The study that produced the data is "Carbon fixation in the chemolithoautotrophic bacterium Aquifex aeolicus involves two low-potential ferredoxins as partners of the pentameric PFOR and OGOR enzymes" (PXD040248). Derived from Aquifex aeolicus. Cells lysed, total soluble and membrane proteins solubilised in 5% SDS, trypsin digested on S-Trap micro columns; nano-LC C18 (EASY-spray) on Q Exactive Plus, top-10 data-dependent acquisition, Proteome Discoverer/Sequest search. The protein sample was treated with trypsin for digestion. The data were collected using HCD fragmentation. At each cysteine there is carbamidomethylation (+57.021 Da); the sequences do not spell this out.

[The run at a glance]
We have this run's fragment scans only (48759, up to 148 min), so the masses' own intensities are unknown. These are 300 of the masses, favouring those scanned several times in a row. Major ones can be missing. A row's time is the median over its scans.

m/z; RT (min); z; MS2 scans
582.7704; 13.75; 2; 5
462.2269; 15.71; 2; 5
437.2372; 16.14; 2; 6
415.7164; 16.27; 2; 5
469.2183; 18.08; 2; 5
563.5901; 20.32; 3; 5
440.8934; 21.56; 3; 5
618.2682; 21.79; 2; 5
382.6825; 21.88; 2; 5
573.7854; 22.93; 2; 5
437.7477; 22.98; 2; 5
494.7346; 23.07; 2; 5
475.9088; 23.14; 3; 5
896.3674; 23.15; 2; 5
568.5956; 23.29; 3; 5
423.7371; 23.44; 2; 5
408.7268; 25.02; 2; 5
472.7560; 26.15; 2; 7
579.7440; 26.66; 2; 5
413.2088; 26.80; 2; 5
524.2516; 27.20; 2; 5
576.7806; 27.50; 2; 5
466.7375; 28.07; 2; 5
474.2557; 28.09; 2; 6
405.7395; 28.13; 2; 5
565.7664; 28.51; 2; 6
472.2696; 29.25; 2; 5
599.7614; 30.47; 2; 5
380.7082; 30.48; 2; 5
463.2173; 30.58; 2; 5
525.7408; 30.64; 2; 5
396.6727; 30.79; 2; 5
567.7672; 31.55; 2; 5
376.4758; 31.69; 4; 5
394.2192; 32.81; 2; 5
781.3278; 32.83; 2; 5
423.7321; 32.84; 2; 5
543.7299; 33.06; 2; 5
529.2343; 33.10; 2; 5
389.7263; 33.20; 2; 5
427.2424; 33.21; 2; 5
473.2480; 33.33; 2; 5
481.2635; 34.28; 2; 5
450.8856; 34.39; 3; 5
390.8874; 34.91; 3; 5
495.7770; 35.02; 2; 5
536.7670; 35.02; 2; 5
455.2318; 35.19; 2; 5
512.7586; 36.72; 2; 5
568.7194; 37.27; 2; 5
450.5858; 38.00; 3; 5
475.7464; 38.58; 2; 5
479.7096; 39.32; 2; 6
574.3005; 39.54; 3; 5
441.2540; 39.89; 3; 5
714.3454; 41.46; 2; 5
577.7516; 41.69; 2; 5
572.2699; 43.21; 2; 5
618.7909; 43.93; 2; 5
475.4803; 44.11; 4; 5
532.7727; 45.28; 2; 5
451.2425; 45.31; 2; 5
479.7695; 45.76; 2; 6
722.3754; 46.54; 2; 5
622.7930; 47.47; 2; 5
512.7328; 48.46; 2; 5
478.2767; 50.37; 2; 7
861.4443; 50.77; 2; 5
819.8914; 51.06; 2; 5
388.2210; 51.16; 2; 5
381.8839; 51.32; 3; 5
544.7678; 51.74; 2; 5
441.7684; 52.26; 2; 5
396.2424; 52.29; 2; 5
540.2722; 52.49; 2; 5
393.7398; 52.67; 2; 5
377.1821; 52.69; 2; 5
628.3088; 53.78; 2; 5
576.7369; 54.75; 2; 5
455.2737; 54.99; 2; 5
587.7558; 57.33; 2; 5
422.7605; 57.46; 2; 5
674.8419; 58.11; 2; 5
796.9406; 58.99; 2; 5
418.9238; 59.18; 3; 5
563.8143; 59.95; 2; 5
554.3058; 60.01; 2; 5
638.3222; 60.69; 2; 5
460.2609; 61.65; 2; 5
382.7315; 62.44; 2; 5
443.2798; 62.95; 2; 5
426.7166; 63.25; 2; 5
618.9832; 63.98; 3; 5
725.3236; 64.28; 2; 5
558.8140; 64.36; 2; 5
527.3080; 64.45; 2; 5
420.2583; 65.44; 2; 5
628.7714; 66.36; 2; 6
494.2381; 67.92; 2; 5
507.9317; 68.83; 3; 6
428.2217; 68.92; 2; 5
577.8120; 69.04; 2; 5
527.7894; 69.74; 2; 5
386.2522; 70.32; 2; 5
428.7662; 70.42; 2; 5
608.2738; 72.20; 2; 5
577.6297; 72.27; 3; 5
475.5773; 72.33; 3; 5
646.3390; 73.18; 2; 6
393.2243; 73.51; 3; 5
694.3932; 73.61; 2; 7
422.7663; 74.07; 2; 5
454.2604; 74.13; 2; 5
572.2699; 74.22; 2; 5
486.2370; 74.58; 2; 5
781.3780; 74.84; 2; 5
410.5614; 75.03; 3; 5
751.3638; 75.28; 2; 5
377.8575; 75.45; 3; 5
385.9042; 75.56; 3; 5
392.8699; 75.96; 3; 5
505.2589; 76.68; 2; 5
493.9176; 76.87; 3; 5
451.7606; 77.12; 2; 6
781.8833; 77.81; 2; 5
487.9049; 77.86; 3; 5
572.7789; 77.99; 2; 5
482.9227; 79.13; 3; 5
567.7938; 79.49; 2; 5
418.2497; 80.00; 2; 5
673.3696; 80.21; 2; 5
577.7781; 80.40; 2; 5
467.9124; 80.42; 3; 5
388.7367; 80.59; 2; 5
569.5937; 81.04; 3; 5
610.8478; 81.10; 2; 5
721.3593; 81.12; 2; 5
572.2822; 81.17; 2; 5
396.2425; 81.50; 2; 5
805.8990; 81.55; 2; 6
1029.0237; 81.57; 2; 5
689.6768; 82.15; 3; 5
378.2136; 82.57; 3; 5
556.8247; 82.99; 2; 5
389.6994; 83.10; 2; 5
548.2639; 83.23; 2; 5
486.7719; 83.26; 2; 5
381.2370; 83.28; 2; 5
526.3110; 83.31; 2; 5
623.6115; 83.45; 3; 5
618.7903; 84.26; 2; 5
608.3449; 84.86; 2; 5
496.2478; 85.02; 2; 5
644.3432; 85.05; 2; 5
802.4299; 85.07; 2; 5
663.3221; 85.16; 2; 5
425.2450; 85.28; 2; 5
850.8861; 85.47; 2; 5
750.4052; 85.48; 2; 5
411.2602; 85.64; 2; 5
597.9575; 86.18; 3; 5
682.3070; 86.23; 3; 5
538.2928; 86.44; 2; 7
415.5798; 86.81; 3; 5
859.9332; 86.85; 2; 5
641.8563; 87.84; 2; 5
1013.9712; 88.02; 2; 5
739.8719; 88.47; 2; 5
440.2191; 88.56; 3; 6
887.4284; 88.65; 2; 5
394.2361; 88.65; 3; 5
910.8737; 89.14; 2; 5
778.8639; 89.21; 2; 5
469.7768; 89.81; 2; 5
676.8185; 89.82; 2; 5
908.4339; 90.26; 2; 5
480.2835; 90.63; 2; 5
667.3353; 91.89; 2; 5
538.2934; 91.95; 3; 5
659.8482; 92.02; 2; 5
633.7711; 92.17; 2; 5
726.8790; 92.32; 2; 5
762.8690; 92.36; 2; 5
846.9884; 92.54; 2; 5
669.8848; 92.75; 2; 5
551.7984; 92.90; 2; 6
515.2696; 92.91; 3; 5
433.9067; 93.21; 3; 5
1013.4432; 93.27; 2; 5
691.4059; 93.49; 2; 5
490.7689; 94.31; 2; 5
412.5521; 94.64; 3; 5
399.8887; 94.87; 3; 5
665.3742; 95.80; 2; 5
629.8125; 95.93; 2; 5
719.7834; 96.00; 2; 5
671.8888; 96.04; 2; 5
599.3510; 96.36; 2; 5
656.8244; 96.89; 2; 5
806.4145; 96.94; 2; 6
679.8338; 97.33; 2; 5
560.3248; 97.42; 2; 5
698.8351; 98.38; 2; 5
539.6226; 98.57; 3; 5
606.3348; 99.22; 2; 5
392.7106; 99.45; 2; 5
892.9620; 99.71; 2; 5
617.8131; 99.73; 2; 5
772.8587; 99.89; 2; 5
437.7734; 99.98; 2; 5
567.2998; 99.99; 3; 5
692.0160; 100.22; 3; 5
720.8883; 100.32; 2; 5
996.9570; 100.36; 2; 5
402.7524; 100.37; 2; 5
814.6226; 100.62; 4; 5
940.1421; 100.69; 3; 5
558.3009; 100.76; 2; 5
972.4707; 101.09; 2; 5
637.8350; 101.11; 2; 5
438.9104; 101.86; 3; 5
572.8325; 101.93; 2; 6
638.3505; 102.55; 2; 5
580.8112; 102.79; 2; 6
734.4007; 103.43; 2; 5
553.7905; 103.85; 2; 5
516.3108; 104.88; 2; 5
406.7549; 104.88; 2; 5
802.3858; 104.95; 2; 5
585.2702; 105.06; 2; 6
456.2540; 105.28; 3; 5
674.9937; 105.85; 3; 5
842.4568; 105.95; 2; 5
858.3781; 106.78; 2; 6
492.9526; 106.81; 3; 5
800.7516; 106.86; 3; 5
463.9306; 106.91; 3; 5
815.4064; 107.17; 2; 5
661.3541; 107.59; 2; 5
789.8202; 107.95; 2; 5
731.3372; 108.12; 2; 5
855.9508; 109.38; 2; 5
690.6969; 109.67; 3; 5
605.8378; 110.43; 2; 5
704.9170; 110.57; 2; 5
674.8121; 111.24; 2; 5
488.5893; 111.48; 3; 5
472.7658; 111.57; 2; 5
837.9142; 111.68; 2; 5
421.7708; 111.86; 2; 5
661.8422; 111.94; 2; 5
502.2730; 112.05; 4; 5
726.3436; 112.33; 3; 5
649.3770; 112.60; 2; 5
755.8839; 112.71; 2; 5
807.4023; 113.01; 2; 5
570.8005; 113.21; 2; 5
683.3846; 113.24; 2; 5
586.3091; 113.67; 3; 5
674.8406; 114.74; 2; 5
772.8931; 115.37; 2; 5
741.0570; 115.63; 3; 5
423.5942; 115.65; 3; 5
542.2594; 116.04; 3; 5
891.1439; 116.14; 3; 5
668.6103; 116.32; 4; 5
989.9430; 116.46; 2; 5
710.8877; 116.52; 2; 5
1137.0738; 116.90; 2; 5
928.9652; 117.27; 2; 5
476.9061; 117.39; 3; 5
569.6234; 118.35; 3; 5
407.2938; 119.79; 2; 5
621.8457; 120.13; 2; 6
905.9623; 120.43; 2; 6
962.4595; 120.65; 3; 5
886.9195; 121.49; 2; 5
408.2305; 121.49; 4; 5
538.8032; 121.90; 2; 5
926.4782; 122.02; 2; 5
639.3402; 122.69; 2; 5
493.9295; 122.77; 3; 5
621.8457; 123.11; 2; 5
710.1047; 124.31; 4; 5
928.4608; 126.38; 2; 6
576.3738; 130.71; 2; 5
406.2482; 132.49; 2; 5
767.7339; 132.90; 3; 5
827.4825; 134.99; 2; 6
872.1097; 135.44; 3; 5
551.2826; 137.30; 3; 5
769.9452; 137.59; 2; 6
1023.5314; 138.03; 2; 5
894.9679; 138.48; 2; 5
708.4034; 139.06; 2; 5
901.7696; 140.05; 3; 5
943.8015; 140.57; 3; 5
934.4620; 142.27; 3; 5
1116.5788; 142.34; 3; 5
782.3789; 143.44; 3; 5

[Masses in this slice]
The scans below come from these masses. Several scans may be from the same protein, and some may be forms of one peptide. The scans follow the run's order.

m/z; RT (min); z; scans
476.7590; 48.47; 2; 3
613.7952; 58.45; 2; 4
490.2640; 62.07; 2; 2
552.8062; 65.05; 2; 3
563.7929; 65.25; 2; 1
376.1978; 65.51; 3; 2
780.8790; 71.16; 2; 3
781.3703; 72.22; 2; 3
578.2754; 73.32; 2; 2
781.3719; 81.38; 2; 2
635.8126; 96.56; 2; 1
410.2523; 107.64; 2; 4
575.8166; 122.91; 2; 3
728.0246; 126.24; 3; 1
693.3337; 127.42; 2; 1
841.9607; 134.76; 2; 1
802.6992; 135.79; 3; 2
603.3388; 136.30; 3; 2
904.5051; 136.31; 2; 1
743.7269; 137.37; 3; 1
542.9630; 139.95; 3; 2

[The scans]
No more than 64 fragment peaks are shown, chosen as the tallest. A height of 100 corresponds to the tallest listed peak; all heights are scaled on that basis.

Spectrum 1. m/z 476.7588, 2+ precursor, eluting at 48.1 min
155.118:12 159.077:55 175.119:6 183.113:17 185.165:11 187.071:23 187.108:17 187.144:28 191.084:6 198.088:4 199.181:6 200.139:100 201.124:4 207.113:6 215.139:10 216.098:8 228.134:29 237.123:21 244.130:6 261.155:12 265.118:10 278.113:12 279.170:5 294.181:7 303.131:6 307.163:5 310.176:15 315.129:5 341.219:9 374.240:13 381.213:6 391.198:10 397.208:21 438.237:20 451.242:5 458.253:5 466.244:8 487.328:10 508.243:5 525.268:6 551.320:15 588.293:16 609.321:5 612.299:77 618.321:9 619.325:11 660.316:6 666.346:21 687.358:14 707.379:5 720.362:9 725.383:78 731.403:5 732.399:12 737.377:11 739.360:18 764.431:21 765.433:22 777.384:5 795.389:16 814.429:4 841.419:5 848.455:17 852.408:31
Sequence: NLISQSYK
Assignment confidence: 99%
Competing matches: none in contention
From: N-acetyl-gamma-glutamyl-phosphate reductase (argC, O67724)
Fragment assignments: a2 (200.139), b2 (228.134), int. SQS (303.131), y2 (310.176), b3 (341.219), y3 (397.208), y4-NH3 (508.243), y4 (525.268), y5 (612.299), y6-H2O (707.379), y6 (725.383)

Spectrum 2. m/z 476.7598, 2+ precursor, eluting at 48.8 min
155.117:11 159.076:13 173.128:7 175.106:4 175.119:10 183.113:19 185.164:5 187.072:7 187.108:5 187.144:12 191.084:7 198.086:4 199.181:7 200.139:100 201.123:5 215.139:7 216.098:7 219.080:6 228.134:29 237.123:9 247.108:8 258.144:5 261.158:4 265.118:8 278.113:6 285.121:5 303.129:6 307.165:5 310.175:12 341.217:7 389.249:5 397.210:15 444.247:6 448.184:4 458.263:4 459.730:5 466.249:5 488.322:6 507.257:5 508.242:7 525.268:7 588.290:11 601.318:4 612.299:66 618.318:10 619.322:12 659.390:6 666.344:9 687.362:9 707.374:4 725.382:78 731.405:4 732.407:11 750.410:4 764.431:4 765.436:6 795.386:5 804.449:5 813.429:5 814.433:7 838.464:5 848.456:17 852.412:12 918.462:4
Same precursor as scan 1. Shared peaks include that scan's b2, b3, y2, y3, y4, y5 and y6.
Sequence: NLISQSYK
Assignment confidence: 99%
Competing matches: none in contention
From: N-acetyl-gamma-glutamyl-phosphate reductase (argC, O67724)
Fragment assignments: int. IS-CO (173.128), int. IS-H2O (183.113), int. SQ-H2O (198.086), a2 (200.139), int. IS (201.123), int. SQ (216.098), b2 (228.134), int. SQS-H2O (285.121), int. SQS (303.129), y2 (310.175), b3 (341.217), y3 (397.210), y4-H2O (507.257), y4-NH3 (508.242), y4 (525.268), y5 (612.299), y6-H2O (707.374), y6 (725.382), y7 (838.464)

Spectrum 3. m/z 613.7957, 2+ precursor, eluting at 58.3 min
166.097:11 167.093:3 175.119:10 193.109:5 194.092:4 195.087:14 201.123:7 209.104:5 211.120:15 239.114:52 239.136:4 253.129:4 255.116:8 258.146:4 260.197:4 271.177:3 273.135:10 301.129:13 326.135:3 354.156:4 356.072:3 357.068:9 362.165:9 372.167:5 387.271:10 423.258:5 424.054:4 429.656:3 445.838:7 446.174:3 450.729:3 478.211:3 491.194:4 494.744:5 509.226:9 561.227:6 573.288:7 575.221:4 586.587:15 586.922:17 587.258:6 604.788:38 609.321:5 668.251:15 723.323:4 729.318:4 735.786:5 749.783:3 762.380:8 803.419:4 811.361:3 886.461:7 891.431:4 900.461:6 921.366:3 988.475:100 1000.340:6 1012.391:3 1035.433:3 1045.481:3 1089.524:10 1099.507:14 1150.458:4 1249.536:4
Sequence: HTPEMEDVIR
Assignment confidence: 99%
Competing matches: none in contention
From: N-acetyl-gamma-glutamyl-phosphate reductase (argC, O67724)
Fragment assignments: y1 (175.119), a2 (211.120), b2 (239.114), y2-NH3 (271.177), y3 (387.271), y8++ (494.744), precursor-H2O++ (604.788), y6 (762.380), y7 (891.431), y8 (988.475), y9 (1089.524)

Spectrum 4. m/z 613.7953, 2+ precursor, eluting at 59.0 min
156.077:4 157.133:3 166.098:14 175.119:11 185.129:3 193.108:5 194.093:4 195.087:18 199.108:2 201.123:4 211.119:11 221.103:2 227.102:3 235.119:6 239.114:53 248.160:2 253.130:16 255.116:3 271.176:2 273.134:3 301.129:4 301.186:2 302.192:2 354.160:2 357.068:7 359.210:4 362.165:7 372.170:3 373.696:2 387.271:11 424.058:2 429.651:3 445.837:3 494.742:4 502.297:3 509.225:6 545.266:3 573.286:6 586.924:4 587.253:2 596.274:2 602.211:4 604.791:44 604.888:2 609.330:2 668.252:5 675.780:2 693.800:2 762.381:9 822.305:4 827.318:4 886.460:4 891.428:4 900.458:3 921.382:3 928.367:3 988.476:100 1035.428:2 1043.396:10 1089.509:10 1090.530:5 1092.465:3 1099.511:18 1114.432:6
Same precursor as scan 3. The peaks in common include that scan's b2, y1, y3, y6, y7, y8 and y8++.
Sequence: HTPEMEDVIR
Assignment confidence: 99%
Competing matches: none in contention
From: N-acetyl-gamma-glutamyl-phosphate reductase (argC, O67724)
Fragment assignments: y1 (175.119), int. TP (199.108), a2 (211.119), b2-H2O (221.103), int. PE (227.102), b2 (239.114), y2-NH3 (271.176), y3 (387.271), y8++ (494.742), y4 (502.297), y9++ (545.266), int. PEMED (602.211), precursor-H2O++ (604.791), y6 (762.381), b7-H2O (822.305), y7 (891.428), b8-H2O (921.382), y8 (988.476)

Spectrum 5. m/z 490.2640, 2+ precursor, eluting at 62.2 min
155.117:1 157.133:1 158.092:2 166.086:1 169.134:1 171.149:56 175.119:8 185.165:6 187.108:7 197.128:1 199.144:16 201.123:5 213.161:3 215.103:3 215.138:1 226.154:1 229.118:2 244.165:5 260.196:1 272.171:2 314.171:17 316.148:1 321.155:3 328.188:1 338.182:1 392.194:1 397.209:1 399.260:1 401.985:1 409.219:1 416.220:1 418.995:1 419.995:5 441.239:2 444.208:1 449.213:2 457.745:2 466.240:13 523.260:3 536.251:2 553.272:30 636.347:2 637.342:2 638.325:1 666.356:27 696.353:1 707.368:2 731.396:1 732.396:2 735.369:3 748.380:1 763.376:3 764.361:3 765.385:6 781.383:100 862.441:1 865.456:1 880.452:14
Sequence: VVDLSGAYR
Assignment confidence: 99%
Competing matches: none in contention
From: N-acetyl-gamma-glutamyl-phosphate reductase (argC, O67724)
Fragment assignments: y1-NH3 (158.092), a2 (171.149), y1 (175.119), int. VD-CO (187.108), b2 (199.144), int. LS (201.123), int. VD (215.103), int. DL (229.118), b3 (314.171), int. DLS (316.148), y2-NH3 (321.155), int. VDL (328.188), y2 (338.182), y3-NH3 (392.194), y3 (409.219), y4-NH3 (449.213), y4 (466.240), y5-NH3 (536.251), y5 (553.272), y6 (666.356), y7-H2O (763.376), y7-NH3 (764.361), y7 (781.383), y8-H2O (862.441), y8 (880.452)

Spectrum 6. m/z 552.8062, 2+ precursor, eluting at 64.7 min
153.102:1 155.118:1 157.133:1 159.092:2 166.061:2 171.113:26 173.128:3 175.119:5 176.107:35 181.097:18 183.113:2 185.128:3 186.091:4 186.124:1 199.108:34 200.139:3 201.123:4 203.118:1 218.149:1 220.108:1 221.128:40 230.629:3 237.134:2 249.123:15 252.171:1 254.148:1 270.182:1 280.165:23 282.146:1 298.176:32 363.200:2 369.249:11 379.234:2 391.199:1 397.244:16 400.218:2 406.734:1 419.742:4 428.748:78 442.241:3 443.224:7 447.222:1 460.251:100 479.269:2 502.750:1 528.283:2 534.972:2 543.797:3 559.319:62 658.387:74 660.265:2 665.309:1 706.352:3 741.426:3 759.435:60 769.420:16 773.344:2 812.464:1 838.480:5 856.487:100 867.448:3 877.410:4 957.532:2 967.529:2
Sequence: FTPTVVPTSR
Assignment confidence: 99%
Competing matches: none in contention
From: N-acetyl-gamma-glutamyl-phosphate reductase (argC, O67724)
Fragment assignments: int. TP-CO (171.113), int. TV-CO (173.128), y1 (175.119), int. TP-H2O (181.097), int. TV-H2O (183.113), int. TP (199.108), int. TV (201.123), a2 (221.128), b2 (249.123), y5++ (280.165), int. PTV (298.176), y3 (363.200), int. PTVV (397.244), y8-H2O++ (419.742), y8++ (428.748), y4-H2O (442.241), y4-NH3 (443.224), b4 (447.222), y4 (460.251), y9++ (479.269), b5-H2O (528.283), precursor-H2O++ (543.797), y5 (559.319), y6 (658.387), y7-H2O (741.426), y7 (759.435), y8-H2O (838.480), y8 (856.487), y9 (957.532)

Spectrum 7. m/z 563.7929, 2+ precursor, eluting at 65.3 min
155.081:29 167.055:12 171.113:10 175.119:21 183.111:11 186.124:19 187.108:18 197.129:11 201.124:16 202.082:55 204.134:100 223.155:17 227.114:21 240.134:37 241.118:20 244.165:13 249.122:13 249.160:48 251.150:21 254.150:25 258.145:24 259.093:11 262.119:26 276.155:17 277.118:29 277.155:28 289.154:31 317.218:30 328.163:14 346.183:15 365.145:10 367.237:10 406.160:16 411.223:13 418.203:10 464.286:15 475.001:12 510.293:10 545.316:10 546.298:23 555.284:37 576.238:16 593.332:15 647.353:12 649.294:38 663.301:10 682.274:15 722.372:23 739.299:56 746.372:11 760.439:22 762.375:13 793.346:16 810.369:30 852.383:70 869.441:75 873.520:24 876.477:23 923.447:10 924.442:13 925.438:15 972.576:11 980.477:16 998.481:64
Sequence: KEFEEFIGK
Assignment confidence: 99%
Competing matches: none in contention
From: DUF1122 domain-containing protein (aq_1966, O67778)
Fragment assignments: y2-H2O (186.124), y2-NH3 (187.108), y2 (204.134), b2-H2O (240.134), b2-NH3 (241.118), b2 (258.145), y3 (317.218), int. EFE (406.160), y4 (464.286), precursor-NH3++ (555.284), y5 (593.332), b5 (663.301), y6 (722.372), b6-NH3 (793.346), b6 (810.369), y7 (869.441), b7 (923.447), b8 (980.477), y8 (998.481)

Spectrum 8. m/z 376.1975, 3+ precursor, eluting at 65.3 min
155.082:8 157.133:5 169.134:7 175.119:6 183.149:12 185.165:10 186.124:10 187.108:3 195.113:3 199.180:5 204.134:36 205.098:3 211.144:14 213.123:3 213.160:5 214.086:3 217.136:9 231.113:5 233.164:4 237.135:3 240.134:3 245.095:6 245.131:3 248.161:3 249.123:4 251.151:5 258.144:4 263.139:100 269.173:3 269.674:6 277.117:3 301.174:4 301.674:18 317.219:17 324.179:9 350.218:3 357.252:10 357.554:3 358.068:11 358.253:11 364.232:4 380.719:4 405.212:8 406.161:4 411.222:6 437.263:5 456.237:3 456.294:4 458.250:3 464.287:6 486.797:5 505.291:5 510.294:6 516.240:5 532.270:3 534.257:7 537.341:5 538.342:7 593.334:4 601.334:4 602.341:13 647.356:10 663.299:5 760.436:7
Same neutral mass as scan 7, in a different charge state and at about the same time. Recurring here: that scan's b2, b5, y2, y3, y4 and y5.
Sequence: KEFEEFIGK
Assignment confidence: 99%
Competing matches: none in contention
From: DUF1122 domain-containing protein (aq_1966, O67778)
Fragment assignments: y2-H2O (186.124), y2-NH3 (187.108), y2 (204.134), b2-H2O (240.134), b2 (258.144), y3 (317.219), b3 (405.212), y4 (464.287), b4 (534.257), y5 (593.334), b5 (663.299)
Likely co-fragmented peptide: GPVLLHVYTK (3+, m/z 376.22): b2 (155.082), y2 (248.161), y3 (411.222), y4 (510.294), y5 (647.356), y6 (760.436)

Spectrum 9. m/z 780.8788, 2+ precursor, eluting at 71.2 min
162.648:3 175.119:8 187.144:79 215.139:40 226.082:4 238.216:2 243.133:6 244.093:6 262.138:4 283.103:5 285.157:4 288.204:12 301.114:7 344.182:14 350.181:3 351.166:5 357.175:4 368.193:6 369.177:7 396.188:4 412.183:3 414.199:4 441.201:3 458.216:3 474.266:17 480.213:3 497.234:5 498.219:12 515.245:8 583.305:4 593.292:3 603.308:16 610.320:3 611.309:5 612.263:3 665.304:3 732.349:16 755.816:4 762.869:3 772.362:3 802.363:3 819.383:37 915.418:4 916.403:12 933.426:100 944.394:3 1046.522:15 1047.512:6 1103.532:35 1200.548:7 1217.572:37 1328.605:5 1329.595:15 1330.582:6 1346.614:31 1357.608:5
Sequence: TLENGINSEEGEIR
Assignment confidence: 99%
Competing matches: none in contention
From: DUF1122 domain-containing protein (aq_1966, O67778)
Fragment assignments: y1 (175.119), a2 (187.144), b2 (215.139), int. EN-H2O (226.082), int. LE (243.133), int. EN (244.093), int. ENG-H2O (283.103), int. NGI (285.157), y2 (288.204), int. ENG (301.114), b3 (344.182), int. LEN (357.175), int. LENG (414.199), b4-NH3 (441.201), y4 (474.266), b5-H2O (497.234), b5-NH3 (498.219), b5 (515.245), y5 (603.308), b6-H2O (610.320), b6-NH3 (611.309), y12-NH3++ (665.304), y6 (732.349), precursor-NH3++ (772.362), y7-NH3 (802.363), y7 (819.383), y8-H2O (915.418), y8-NH3 (916.403), y8 (933.426), y9 (1046.522), y10 (1103.532), y11-NH3 (1200.548), y11 (1217.572), y12-H2O (1328.605), y12-NH3 (1329.595), y12 (1346.614)

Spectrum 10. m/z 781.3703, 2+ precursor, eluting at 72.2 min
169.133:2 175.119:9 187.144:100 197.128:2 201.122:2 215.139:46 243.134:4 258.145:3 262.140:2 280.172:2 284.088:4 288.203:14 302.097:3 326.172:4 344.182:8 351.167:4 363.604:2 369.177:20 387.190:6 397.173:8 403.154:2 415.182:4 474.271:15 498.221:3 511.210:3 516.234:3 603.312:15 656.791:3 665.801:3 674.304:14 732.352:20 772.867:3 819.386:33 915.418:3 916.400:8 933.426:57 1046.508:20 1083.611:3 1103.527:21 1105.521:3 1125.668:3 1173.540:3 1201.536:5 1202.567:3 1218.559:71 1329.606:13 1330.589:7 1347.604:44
Compared with scan 9, the neutral mass is about 0.98 Da heavier. Shared peaks include that scan's y2, y4, y5, y6, y7, y8, y9 and y10. Shifted by that mass: that scan's b5 to 516.234, y11 to 1218.559, y12 to 1347.604.
Sequence: TLEN[+0.9840]GINSEEGEIR
Assignment confidence: 99%
Competing matches: none in contention
From: DUF1122 domain-containing protein (aq_1966, O67778)
Fragment assignments: y1 (175.119), a2 (187.144), b2-H2O (197.128), b2 (215.139), int. LE (243.134), int. EN[+0.9840]G-H2O (284.088), y2 (288.203), int. EN[+0.9840]G (302.097), b3-H2O (326.172), b3 (344.182), int. LEN[+0.9840]G (415.182), y4 (474.271), b5-H2O (498.221), b5 (516.234), y5 (603.312), y12++ (674.304), y6 (732.352), y7 (819.386), y8-H2O (915.418), y8-NH3 (916.400), y8 (933.426), y9 (1046.508), y10 (1103.527), y11-NH3 (1201.536), y11 (1218.559), y12 (1347.604)

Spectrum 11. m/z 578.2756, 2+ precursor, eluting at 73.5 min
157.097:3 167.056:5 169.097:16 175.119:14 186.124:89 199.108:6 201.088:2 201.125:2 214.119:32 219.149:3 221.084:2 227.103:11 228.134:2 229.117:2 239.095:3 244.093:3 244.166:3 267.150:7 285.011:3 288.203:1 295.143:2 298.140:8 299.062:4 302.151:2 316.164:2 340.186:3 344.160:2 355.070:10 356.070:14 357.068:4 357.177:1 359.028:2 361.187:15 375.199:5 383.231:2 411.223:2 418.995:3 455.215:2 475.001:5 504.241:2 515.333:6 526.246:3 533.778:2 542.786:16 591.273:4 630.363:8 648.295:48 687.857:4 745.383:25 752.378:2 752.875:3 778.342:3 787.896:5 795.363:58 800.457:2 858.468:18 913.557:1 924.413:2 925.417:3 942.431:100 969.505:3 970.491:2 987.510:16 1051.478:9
Sequence: NVFFGSEAER
Assignment confidence: 99%
Competing matches: none in contention
From: DUF1122 domain-containing protein (aq_1966, O67778)
Fragment assignments: y1 (175.119), a2 (186.124), int. EA (201.088), b2 (214.119), int. FF-CO (267.150), int. FF (295.143), b3-NH3 (344.160), b3 (361.187), y3 (375.199), y4 (504.241), y5 (591.273), y6 (648.295), y7-NH3 (778.342), y7 (795.363), y8-H2O (924.413), y8 (942.431)

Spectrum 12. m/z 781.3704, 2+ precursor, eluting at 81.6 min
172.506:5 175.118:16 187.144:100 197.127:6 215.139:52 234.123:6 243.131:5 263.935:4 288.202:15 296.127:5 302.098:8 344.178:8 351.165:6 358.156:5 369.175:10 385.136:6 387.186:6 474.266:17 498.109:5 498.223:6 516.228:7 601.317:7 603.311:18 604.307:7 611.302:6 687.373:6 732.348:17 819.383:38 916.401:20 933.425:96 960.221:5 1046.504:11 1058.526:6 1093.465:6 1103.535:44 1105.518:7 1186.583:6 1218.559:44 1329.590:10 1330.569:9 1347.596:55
The same precursor as scan 10, but 9 min later. The peaks in common include that scan's y5, y6, y7, y8, y9, y10, y11 and y12.
Sequence: TLEN[+0.9840]GINSEEGEIR
Assignment confidence: 99%
Competing matches: none in contention
From: DUF1122 domain-containing protein (aq_1966, O67778)
Fragment assignments: y1 (175.118), a2 (187.144), b2-H2O (197.127), b2 (215.139), int. LE (243.131), y2 (288.202), int. EN[+0.9840]G (302.098), b3 (344.178), y4 (474.266), b5-H2O (498.223), b5 (516.228), y5 (603.311), b6-H2O (611.302), y6 (732.348), y7 (819.383), y8-NH3 (916.401), y8 (933.425), y9 (1046.504), y10 (1103.535), y11 (1218.559), y12-H2O (1329.590), y12-NH3 (1330.569), y12 (1347.596)

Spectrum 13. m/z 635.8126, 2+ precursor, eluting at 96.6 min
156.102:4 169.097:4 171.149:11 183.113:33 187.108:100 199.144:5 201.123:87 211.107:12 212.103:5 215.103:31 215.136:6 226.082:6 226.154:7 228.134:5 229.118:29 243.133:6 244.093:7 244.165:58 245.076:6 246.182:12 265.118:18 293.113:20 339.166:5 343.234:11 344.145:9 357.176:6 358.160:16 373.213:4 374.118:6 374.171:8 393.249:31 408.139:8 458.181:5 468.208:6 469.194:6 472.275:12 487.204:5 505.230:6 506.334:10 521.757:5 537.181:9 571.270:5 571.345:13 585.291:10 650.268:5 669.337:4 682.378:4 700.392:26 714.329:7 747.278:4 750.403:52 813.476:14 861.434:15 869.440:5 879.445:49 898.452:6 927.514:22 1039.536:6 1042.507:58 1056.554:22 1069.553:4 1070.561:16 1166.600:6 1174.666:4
Sequence: EVYEDEIFVK
Assignment confidence: 99%
Competing matches: none in contention
From: N-acetyl-gamma-glutamyl-phosphate reductase (argC, O67724)
Fragment assignments: a2 (201.123), b2-H2O (211.107), b2 (229.118), y2 (246.182), int. DEI (358.160), int. EDE (374.118), b3-H2O (374.171), y3 (393.249), int. YED (408.139), int. EDEI (487.204), int. DEIF (505.230), y4 (506.334), y8++ (521.757), int. YEDE (537.181), b6-H2O (747.278), y6 (750.403), y7-H2O (861.434), y7 (879.445), y8 (1042.507)
Likely co-fragmented peptide: DVENLEVEVPK (2+, m/z 635.83): b2 (215.103), y2 (244.165), y3 (343.234), b3 (344.145), y4 (472.275), b5 (571.270), y5 (571.345), y7 (813.476), y8 (927.514), y9 (1056.554)

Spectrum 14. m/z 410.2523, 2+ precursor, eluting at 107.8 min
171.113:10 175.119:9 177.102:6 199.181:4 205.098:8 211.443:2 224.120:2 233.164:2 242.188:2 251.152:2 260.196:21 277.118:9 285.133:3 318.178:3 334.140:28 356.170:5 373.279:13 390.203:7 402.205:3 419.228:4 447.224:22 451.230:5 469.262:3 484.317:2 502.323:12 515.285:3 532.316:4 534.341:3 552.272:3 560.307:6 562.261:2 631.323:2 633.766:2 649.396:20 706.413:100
Sequence: LGFELLK
Assignment confidence: 99%
Competing matches: none in contention
From: DUF1122 domain-containing protein (aq_1966, O67778)
Fragment assignments: b2 (171.113), int. GF-CO (177.102), int. GF (205.098), y2-H2O (242.188), y2 (260.196), int. FE (277.118), b3 (318.178), int. GFE (334.140), y3 (373.279), int. FEL (390.203), a4 (419.228), b4 (447.224), y4-H2O (484.317), y4 (502.323), a5 (532.316), b5 (560.307), y5 (649.396), y6 (706.413)

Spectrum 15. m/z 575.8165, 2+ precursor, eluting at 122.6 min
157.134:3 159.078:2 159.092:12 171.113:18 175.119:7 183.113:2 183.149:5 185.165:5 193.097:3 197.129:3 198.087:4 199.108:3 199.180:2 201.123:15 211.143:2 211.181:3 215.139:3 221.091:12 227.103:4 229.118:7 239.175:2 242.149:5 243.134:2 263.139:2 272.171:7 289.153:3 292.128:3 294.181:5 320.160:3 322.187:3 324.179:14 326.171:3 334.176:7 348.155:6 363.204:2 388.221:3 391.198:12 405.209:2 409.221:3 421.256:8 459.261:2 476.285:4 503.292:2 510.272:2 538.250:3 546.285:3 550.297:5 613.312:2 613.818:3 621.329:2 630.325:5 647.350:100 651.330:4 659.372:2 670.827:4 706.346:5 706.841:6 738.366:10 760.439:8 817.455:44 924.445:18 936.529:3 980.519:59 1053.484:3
Sequence: AVYGLPEVFR
Assignment confidence: 99%
Competing matches: none in contention
From: N-acetyl-gamma-glutamyl-phosphate reductase (argC, O67724)
Fragment assignments: b2 (171.113), y1 (175.119), int. LP-CO (183.149), int. YG-CO (193.097), int. PE-CO (199.108), int. LP (211.143), int. YG (221.091), int. PE (227.103), int. VY (263.139), int. VYG (320.160), y2 (322.187), y5++ (324.179), int. PEV (326.171), b3 (334.176), a4 (363.204), b4 (391.198), y3 (421.256), y4 (550.297), y5-NH3 (630.325), y5 (647.350), y6 (760.439), y7 (817.455), y8 (980.519)
Likely co-fragmented peptide: VEWSLEDFK (2+, m/z 576.78): b2 (229.118), y2 (294.181), y4 (538.250), y5 (651.330), y6 (738.366), y7 (924.445), y8 (1053.484)

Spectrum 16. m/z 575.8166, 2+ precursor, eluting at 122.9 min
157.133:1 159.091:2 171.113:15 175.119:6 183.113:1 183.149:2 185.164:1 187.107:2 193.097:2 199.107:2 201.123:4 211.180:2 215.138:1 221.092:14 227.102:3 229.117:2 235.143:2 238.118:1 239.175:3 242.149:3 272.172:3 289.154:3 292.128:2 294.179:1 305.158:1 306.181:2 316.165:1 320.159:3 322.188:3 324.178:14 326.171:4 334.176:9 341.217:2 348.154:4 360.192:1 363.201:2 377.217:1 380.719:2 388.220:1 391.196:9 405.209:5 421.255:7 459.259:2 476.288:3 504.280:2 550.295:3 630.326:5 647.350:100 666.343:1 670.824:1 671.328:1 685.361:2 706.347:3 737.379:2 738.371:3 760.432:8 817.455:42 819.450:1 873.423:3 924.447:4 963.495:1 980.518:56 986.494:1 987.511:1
The same precursor as scan 15 and at about the same time. Recurring here: scan 15's y2, y3, y4, y5, y5++, y6, y7 and y8.
Sequence: AVYGLPEVFR
Assignment confidence: 99%
Competing matches: none in contention
From: N-acetyl-gamma-glutamyl-phosphate reductase (argC, O67724)
Fragment assignments: b2 (171.113), y1 (175.119), int. YG-CO (193.097), int. PE-CO (199.107), int. EV-CO (201.123), int. YG (221.092), int. PE (227.102), int. EV (229.117), y2-NH3 (305.158), a3 (306.181), b3-H2O (316.165), int. VYG (320.159), y2 (322.188), y5++ (324.178), int. PEV (326.171), b3 (334.176), a4 (363.201), y6++ (380.719), b4 (391.196), y3 (421.255), a5 (476.288), b5 (504.280), y4 (550.295), y5-NH3 (630.326), y5 (647.350), y6 (760.432), y7 (817.455), y8-NH3 (963.495), y8 (980.518)

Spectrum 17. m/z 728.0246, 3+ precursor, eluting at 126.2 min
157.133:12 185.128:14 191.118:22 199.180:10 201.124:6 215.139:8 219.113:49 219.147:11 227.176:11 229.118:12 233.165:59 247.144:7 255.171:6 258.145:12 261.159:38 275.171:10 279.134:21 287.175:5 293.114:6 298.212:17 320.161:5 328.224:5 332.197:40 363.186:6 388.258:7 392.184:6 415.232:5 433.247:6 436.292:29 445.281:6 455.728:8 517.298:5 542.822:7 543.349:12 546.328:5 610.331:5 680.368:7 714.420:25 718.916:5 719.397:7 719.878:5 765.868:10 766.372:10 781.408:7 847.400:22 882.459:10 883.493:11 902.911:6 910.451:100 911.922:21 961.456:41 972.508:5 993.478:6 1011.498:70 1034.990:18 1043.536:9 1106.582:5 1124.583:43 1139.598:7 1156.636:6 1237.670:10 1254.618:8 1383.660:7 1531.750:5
Sequence: IFVEYFEDKETTYELQK
Assignment confidence: 99%
Competing matches: none in contention
From: DUF1122 domain-containing protein (aq_1966, O67778)
Fragment assignments: int. VE-CO (201.124), int. FV-CO (219.147), int. VE (229.118), a2 (233.165), int. FV (247.144), y2-NH3 (258.145), b2 (261.159), y2 (275.171), int. EY (293.114), y3 (388.258), int. VEY (392.184), y4 (517.298), y12++ (765.868), y12++ 13C (766.372), y6 (781.408), y13++ (847.400), y7 (882.459), y14-H2O++ (902.911), y14++ (911.922), y15++ (961.456), y8 (1011.498), y16++ (1034.990), y9 (1139.598), y10 (1254.618), y11 (1383.660)
Likely co-fragmented peptide: AFILTPSSYLSEK (2+, m/z 728.39): b2 (219.113), b3 (332.197), y3 (363.186), b4 (445.281), b5 (546.328), y8 (910.451), y10 (1124.583), y11 (1237.670)

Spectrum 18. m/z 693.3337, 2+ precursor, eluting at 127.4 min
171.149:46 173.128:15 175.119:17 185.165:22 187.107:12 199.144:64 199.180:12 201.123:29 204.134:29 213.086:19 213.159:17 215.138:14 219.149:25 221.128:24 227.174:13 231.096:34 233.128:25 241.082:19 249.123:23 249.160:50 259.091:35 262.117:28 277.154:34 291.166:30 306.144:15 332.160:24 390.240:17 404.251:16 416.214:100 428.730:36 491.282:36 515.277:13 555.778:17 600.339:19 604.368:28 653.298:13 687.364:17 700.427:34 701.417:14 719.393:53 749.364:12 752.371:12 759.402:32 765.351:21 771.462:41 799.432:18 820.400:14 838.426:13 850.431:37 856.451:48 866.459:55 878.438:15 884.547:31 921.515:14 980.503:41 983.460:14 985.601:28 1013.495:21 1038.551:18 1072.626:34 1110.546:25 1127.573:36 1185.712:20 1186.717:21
Sequence: EEFNFDLSLGSK
Assignment confidence: 99%
Competing matches: none in contention
From: DUF1122 domain-containing protein (aq_1966, O67778)
Fragment assignments: a2 (231.096), b2-H2O (241.082), b2 (259.091), y3 (291.166), y4 (404.251), y5 (491.282), y10-NH3++ (555.778), y6 (604.368), y7 (719.393), y8 (866.459), y9 (980.503), y10-NH3 (1110.546), y10 (1127.573)

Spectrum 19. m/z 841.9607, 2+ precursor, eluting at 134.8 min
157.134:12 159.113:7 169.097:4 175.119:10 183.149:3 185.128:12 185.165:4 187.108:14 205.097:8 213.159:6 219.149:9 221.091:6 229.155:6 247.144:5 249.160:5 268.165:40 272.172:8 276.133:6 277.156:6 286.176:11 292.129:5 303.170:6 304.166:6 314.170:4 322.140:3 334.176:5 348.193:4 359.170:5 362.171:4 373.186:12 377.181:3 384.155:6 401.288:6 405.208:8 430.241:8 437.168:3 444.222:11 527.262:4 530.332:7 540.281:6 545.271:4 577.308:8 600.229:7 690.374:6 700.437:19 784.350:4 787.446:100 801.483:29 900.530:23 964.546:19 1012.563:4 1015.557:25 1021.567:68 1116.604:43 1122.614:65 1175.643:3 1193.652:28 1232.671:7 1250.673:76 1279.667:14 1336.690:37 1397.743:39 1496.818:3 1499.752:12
Sequence: VSVFGATGYTGIELLR
Assignment confidence: 99%
Competing matches: none in contention
From: N-acetyl-gamma-glutamyl-phosphate reductase (argC, O67724)
Fragment assignments: a2 (159.113), b2-H2O (169.097), y1 (175.119), b2 (187.108), int. FG (205.097), int. VF-CO (219.149), int. GY (221.091), int. VF (247.144), b3-H2O (268.165), int. FGA (276.133), b3 (286.176), int. VFG (304.166), int. TGY (322.140), int. SVF (334.176), int. FGAT (377.181), y3 (401.288), y4 (530.332), y13-H2O++ (690.374), y6 (700.437), y7 (801.483), y8 (964.546), y9 (1021.567), y10 (1122.614), y11-H2O (1175.643), y11 (1193.652), y12-H2O (1232.671), y12 (1250.673), y13 (1397.743), y14 (1496.818)
Likely co-fragmented peptide: ALYGYTDIPIFGTPR (2+, m/z 842.44): b2 (185.128), y2 (272.172), b3 (348.193), y4 (430.241), y5 (577.308), b7 (784.350), y7 (787.446), y8 (900.530), y9 (1015.557), y10 (1116.604), y11 (1279.667), y12 (1336.690), y13 (1499.752)

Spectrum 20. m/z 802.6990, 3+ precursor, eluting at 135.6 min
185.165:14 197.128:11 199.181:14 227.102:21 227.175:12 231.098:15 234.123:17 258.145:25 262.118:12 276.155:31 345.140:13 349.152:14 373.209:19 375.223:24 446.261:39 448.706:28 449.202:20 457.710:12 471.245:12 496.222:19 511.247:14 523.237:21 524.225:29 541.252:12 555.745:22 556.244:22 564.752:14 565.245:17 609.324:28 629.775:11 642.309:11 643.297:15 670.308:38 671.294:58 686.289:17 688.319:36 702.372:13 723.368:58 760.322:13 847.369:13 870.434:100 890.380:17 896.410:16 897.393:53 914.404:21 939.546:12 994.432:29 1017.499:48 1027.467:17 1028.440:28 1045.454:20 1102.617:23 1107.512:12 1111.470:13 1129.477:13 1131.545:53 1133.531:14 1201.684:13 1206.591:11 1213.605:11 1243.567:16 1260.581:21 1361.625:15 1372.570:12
Sequence: QQFHFPEMTENFFNYAVEK
Assignment confidence: 99%
Competing matches: none in contention
From: N-acetyl-gamma-glutamyl-phosphate reductase (argC, O67724)
Fragment assignments: int. PE (227.102), int. TE (231.098), int. NF-CO (234.123), y2-H2O (258.145), int. NF (262.118), y2 (276.155), int. TEN (345.140), int. NYA (349.152), y3 (375.223), y4 (446.261), b7-H2O++ (448.706), b7-NH3++ (449.202), b7++ (457.710), int. FNYA (496.222), b4-NH3 (524.225), b4 (541.252), b9-H2O++ (564.752), b9-NH3++ (565.245), y5 (609.324), b5-H2O (670.308), b5-NH3 (671.294), b11-H2O++ (686.289), b5 (688.319), y6 (723.368), b12-NH3++ (760.322), y7 (870.434), b14-H2O++ (890.380), b7-H2O (896.410), b7-NH3 (897.393), y8 (1017.499), b8 (1045.454), b9-NH3 (1129.477), y9 (1131.545), y10-NH3 (1243.567), y10 (1260.581), y11 (1361.625), b11-NH3 (1372.570)
Likely co-fragmented peptide: VLSSLKPVDYVVIFEEDTPEK (3+, m/z 803.09): y3 (373.209), y7 (847.369), b9 (939.546), y8 (994.432), b10 (1102.617), y9 (1107.512), b11 (1201.684), y10 (1206.591)

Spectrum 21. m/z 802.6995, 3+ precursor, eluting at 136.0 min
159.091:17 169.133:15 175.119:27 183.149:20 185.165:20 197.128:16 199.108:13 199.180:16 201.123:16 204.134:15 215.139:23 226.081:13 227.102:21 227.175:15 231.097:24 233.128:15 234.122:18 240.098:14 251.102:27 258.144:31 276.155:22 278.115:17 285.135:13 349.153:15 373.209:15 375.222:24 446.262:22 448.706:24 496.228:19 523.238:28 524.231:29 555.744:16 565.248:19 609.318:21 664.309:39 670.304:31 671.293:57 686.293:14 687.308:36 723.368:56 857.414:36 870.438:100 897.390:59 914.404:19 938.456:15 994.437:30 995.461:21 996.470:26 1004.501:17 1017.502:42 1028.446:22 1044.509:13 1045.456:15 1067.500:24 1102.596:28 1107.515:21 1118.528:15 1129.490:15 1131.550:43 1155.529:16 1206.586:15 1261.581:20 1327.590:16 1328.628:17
The same precursor as scan 20 and at about the same time. Recurring here: that scan's y2, y3, y4, y5, y6, y7, y8 and y9.
Sequence: QQFHFPEMTENFFNYAVEK
Assignment confidence: 99%
Competing matches: none in contention
From: N-acetyl-gamma-glutamyl-phosphate reductase (argC, O67724)
Fragment assignments: int. PE-CO (199.108), int. PE (227.102), int. TE (231.097), b2-NH3 (240.098), y2-H2O (258.144), y2 (276.155), int. NY (278.115), int. FH (285.135), int. NYA (349.153), y3 (375.222), y4 (446.262), b7-H2O++ (448.706), b8++ (523.238), b4-NH3 (524.231), b9-NH3++ (565.248), y5 (609.318), b5-H2O (670.304), b5-NH3 (671.293), b11-H2O++ (686.293), y6 (723.368), y7 (870.438), b7-NH3 (897.390), b7 (914.404), y8 (1017.502), b8-NH3 (1028.446), b8 (1045.456), b9-NH3 (1129.490), y9 (1131.550)

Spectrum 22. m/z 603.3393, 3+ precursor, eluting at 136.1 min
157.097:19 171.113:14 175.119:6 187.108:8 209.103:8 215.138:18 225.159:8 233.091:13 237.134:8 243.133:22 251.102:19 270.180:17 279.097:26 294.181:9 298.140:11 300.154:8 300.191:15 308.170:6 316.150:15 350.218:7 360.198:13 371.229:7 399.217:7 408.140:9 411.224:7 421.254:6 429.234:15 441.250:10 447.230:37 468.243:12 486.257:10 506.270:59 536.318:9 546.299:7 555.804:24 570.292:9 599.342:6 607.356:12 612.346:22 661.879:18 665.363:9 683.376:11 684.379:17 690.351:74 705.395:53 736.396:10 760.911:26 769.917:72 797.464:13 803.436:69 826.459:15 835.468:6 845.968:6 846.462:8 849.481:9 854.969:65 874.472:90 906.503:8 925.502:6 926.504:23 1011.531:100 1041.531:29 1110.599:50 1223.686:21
Sequence: VGIESVIVHALSGVSGAGR
Assignment confidence: 99%
Competing matches: none in contention
From: N-acetyl-gamma-glutamyl-phosphate reductase (argC, O67724)
Fragment assignments: b2 (157.097), int. GI (171.113), y1 (175.119), int. SV (187.108), int. HA (209.103), int. IE-CO (215.138), int. VH (237.134), int. IE (243.133), b3 (270.180), int. ESV-H2O (298.140), int. GIE (300.154), int. SVI (300.191), int. VHA (308.170), int. ESV (316.150), int. IVH (350.218), y4 (360.198), int. IVHA (421.254), int. IESV (429.234), y5 (447.230), b5-H2O (468.243), b5 (486.257), y11++ (506.270), y6 (546.299), y12++ (555.804), y13++ (612.346), y14++ (661.879), y8 (690.351), y15++ (705.395), y16-H2O++ (760.911), y16++ (769.917), y9 (803.436), y17++ (826.459), y18-H2O++ (845.968), y18-NH3++ (846.462), y18++ (854.969), y10 (874.472), y11 (1011.531), y12 (1110.599), y13 (1223.686)
Likely co-fragmented peptide: YDELLEFFK (2+, m/z 602.30): b2 (279.097), y2 (294.181), b3 (408.140), y3 (441.250), y4 (570.292), y5 (683.376), y7 (925.502)

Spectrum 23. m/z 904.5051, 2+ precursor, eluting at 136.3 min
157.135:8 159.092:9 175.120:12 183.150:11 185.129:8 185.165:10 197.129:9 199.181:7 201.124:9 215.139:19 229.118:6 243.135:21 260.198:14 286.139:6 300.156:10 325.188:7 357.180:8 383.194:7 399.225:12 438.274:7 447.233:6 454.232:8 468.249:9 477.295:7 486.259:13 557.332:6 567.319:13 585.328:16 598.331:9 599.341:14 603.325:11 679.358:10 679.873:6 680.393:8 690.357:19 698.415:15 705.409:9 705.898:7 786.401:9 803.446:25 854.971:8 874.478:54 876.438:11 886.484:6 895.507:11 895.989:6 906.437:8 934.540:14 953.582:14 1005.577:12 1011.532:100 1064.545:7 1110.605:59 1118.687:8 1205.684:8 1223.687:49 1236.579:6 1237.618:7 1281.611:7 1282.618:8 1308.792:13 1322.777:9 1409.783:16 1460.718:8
The same neutral mass as scan 22, in a different charge state and at about the same time. Recurring here: scan 22's y8, y9, y10, y11, y12, y13, y15++ and y18++.
Sequence: VGIESVIVHALSGVSGAGR
Assignment confidence: 99%
Competing matches: none in contention
From: N-acetyl-gamma-glutamyl-phosphate reductase (argC, O67724)
Fragment assignments: int. AL-CO (157.135), y1 (175.120), int. AL (185.129), int. LS (201.124), int. IE-CO (215.139), int. IE (243.135), int. GIE (300.156), b4 (399.225), y5 (447.233), b5-H2O (468.249), b5 (486.259), a6 (557.332), b6-H2O (567.319), b6 (585.328), y7 (603.325), b7-H2O (680.393), y8 (690.357), b7 (698.415), y15++ (705.409), y9 (803.446), y18++ (854.971), y10 (874.478), precursor-H2O++ (895.507), precursor-NH3++ (895.989), b9 (934.540), b10 (1005.577), y11 (1011.532), y12 (1110.605), b12 (1205.684), y13 (1223.687), y14 (1322.777), y15 (1409.783)

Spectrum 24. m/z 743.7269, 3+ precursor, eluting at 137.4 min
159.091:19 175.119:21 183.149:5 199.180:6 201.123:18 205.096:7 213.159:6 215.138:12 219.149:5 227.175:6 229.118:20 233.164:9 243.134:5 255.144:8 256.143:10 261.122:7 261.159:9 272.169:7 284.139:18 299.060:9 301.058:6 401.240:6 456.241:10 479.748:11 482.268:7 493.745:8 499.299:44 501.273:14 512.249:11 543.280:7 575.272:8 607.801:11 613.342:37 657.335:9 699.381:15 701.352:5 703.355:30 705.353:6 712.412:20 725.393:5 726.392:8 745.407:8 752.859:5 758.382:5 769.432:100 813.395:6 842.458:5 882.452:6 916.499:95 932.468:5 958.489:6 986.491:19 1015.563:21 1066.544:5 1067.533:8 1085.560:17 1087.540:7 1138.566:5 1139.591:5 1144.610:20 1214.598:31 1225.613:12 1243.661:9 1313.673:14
Sequence: KPYWQPWVEVFGVNPNLR
Assignment confidence: 99%
Competing matches: none in contention
From: DUF1122 domain-containing protein (aq_1966, O67778)
Fragment assignments: Imm-W (159.091), y1 (175.119), int. VE-CO (201.123), int. FG (205.096), int. VE (229.118), int. PW-CO (256.143), int. PY (261.122), int. PW (284.139), y4-NH3 (482.268), b7++ (493.745), y4 (499.299), int. PWVE (512.249), b8++ (543.280), b9++ (607.801), y5 (613.342), b10++ (657.335), b5 (703.355), y6 (712.412), int. PWVEVF (758.382), y7 (769.432), y8 (916.499), a7 (958.489), b7 (986.491), y9 (1015.563), b8-H2O (1067.533), b8 (1085.560), y10 (1144.610), b9 (1214.598), y11 (1243.661), b10 (1313.673)

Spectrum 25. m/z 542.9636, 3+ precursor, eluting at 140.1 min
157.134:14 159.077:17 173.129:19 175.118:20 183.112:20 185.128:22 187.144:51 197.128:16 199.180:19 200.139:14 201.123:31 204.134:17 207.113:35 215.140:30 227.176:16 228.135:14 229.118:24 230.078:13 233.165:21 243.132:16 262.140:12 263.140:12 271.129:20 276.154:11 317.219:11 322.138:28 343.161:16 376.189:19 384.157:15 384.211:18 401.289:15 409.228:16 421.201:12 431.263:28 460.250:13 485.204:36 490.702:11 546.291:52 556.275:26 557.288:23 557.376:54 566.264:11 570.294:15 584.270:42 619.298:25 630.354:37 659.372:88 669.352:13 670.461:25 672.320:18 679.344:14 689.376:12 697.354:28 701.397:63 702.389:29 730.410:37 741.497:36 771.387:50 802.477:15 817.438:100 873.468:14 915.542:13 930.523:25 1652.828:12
Sequence: TGYYVIISAIDNLGK
Assignment confidence: 99%
Competing matches: none in contention
From: N-acetyl-gamma-glutamyl-phosphate reductase (argC, O67724)
Fragment assignments: b2 (159.077), y2 (204.134), y3 (317.219), b3 (322.138), int. IDN (343.161), int. GYY (384.157), y8++ (409.228), y4 (431.263), b4 (485.204), y5 (546.291), a5 (556.275), b5-H2O (566.264), b5 (584.270), y6 (659.372), b6-H2O (679.344), b6 (697.354), y7 (730.410), y8 (817.438), y9 (930.523)

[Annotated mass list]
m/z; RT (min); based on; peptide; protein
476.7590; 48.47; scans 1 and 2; NLISQSYK; argC
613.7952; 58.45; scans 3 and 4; HTPEMEDVIR; argC
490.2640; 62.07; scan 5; VVDLSGAYR; argC
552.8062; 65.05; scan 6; FTPTVVPTSR; argC
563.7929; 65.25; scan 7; KEFEEFIGK; DUF1122 domain-containing protein (O67778)
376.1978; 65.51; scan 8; KEFEEFIGK; DUF1122 domain-containing protein (O67778)
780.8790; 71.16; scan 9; TLENGINSEEGEIR; DUF1122 domain-containing protein (O67778)
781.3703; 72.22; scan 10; TLEN[+0.9840]GINSEEGEIR; DUF1122 domain-containing protein (O67778)
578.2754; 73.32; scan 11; NVFFGSEAER; DUF1122 domain-containing protein (O67778)
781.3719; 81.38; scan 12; TLEN[+0.9840]GINSEEGEIR; DUF1122 domain-containing protein (O67778)
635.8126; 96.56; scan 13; EVYEDEIFVK; argC
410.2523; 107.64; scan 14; LGFELLK; DUF1122 domain-containing protein (O67778)
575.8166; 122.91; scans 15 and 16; AVYGLPEVFR; argC
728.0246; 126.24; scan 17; IFVEYFEDKETTYELQK; DUF1122 domain-containing protein (O67778)
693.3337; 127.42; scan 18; EEFNFDLSLGSK; DUF1122 domain-containing protein (O67778)
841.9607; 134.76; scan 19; VSVFGATGYTGIELLR; argC
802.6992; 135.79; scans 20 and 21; QQFHFPEMTENFFNYAVEK; argC
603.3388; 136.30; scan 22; VGIESVIVHALSGVSGAGR; argC
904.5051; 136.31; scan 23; VGIESVIVHALSGVSGAGR; argC
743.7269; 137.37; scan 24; KPYWQPWVEVFGVNPNLR; DUF1122 domain-containing protein (O67778)
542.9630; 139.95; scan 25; TGYYVIISAIDNLGK; argC

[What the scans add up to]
- Scans 1, 2, 3, 4, 5, 6, 13, 15, 16, 19, 20, 21, 22, 23 and 25: 10 peptides of N-acetyl-gamma-glutamyl-phosphate reductase (argC, O67724). These scans cover residues 7-22, 34-41, 96-104, 128-137, 168-186, 190-208, 211-220, 231-240, 261-270 and 297-311 of its 340 residues.
- Scans 7, 8, 9, 10, 11, 12, 14, 17, 18 and 24: 7 peptides of DUF1122 domain-containing protein (aq_1966, O67778). These scans cover residues 10-23, 34-45, 57-84, 97-113, 122-128 and 170-178 of its 201 residues.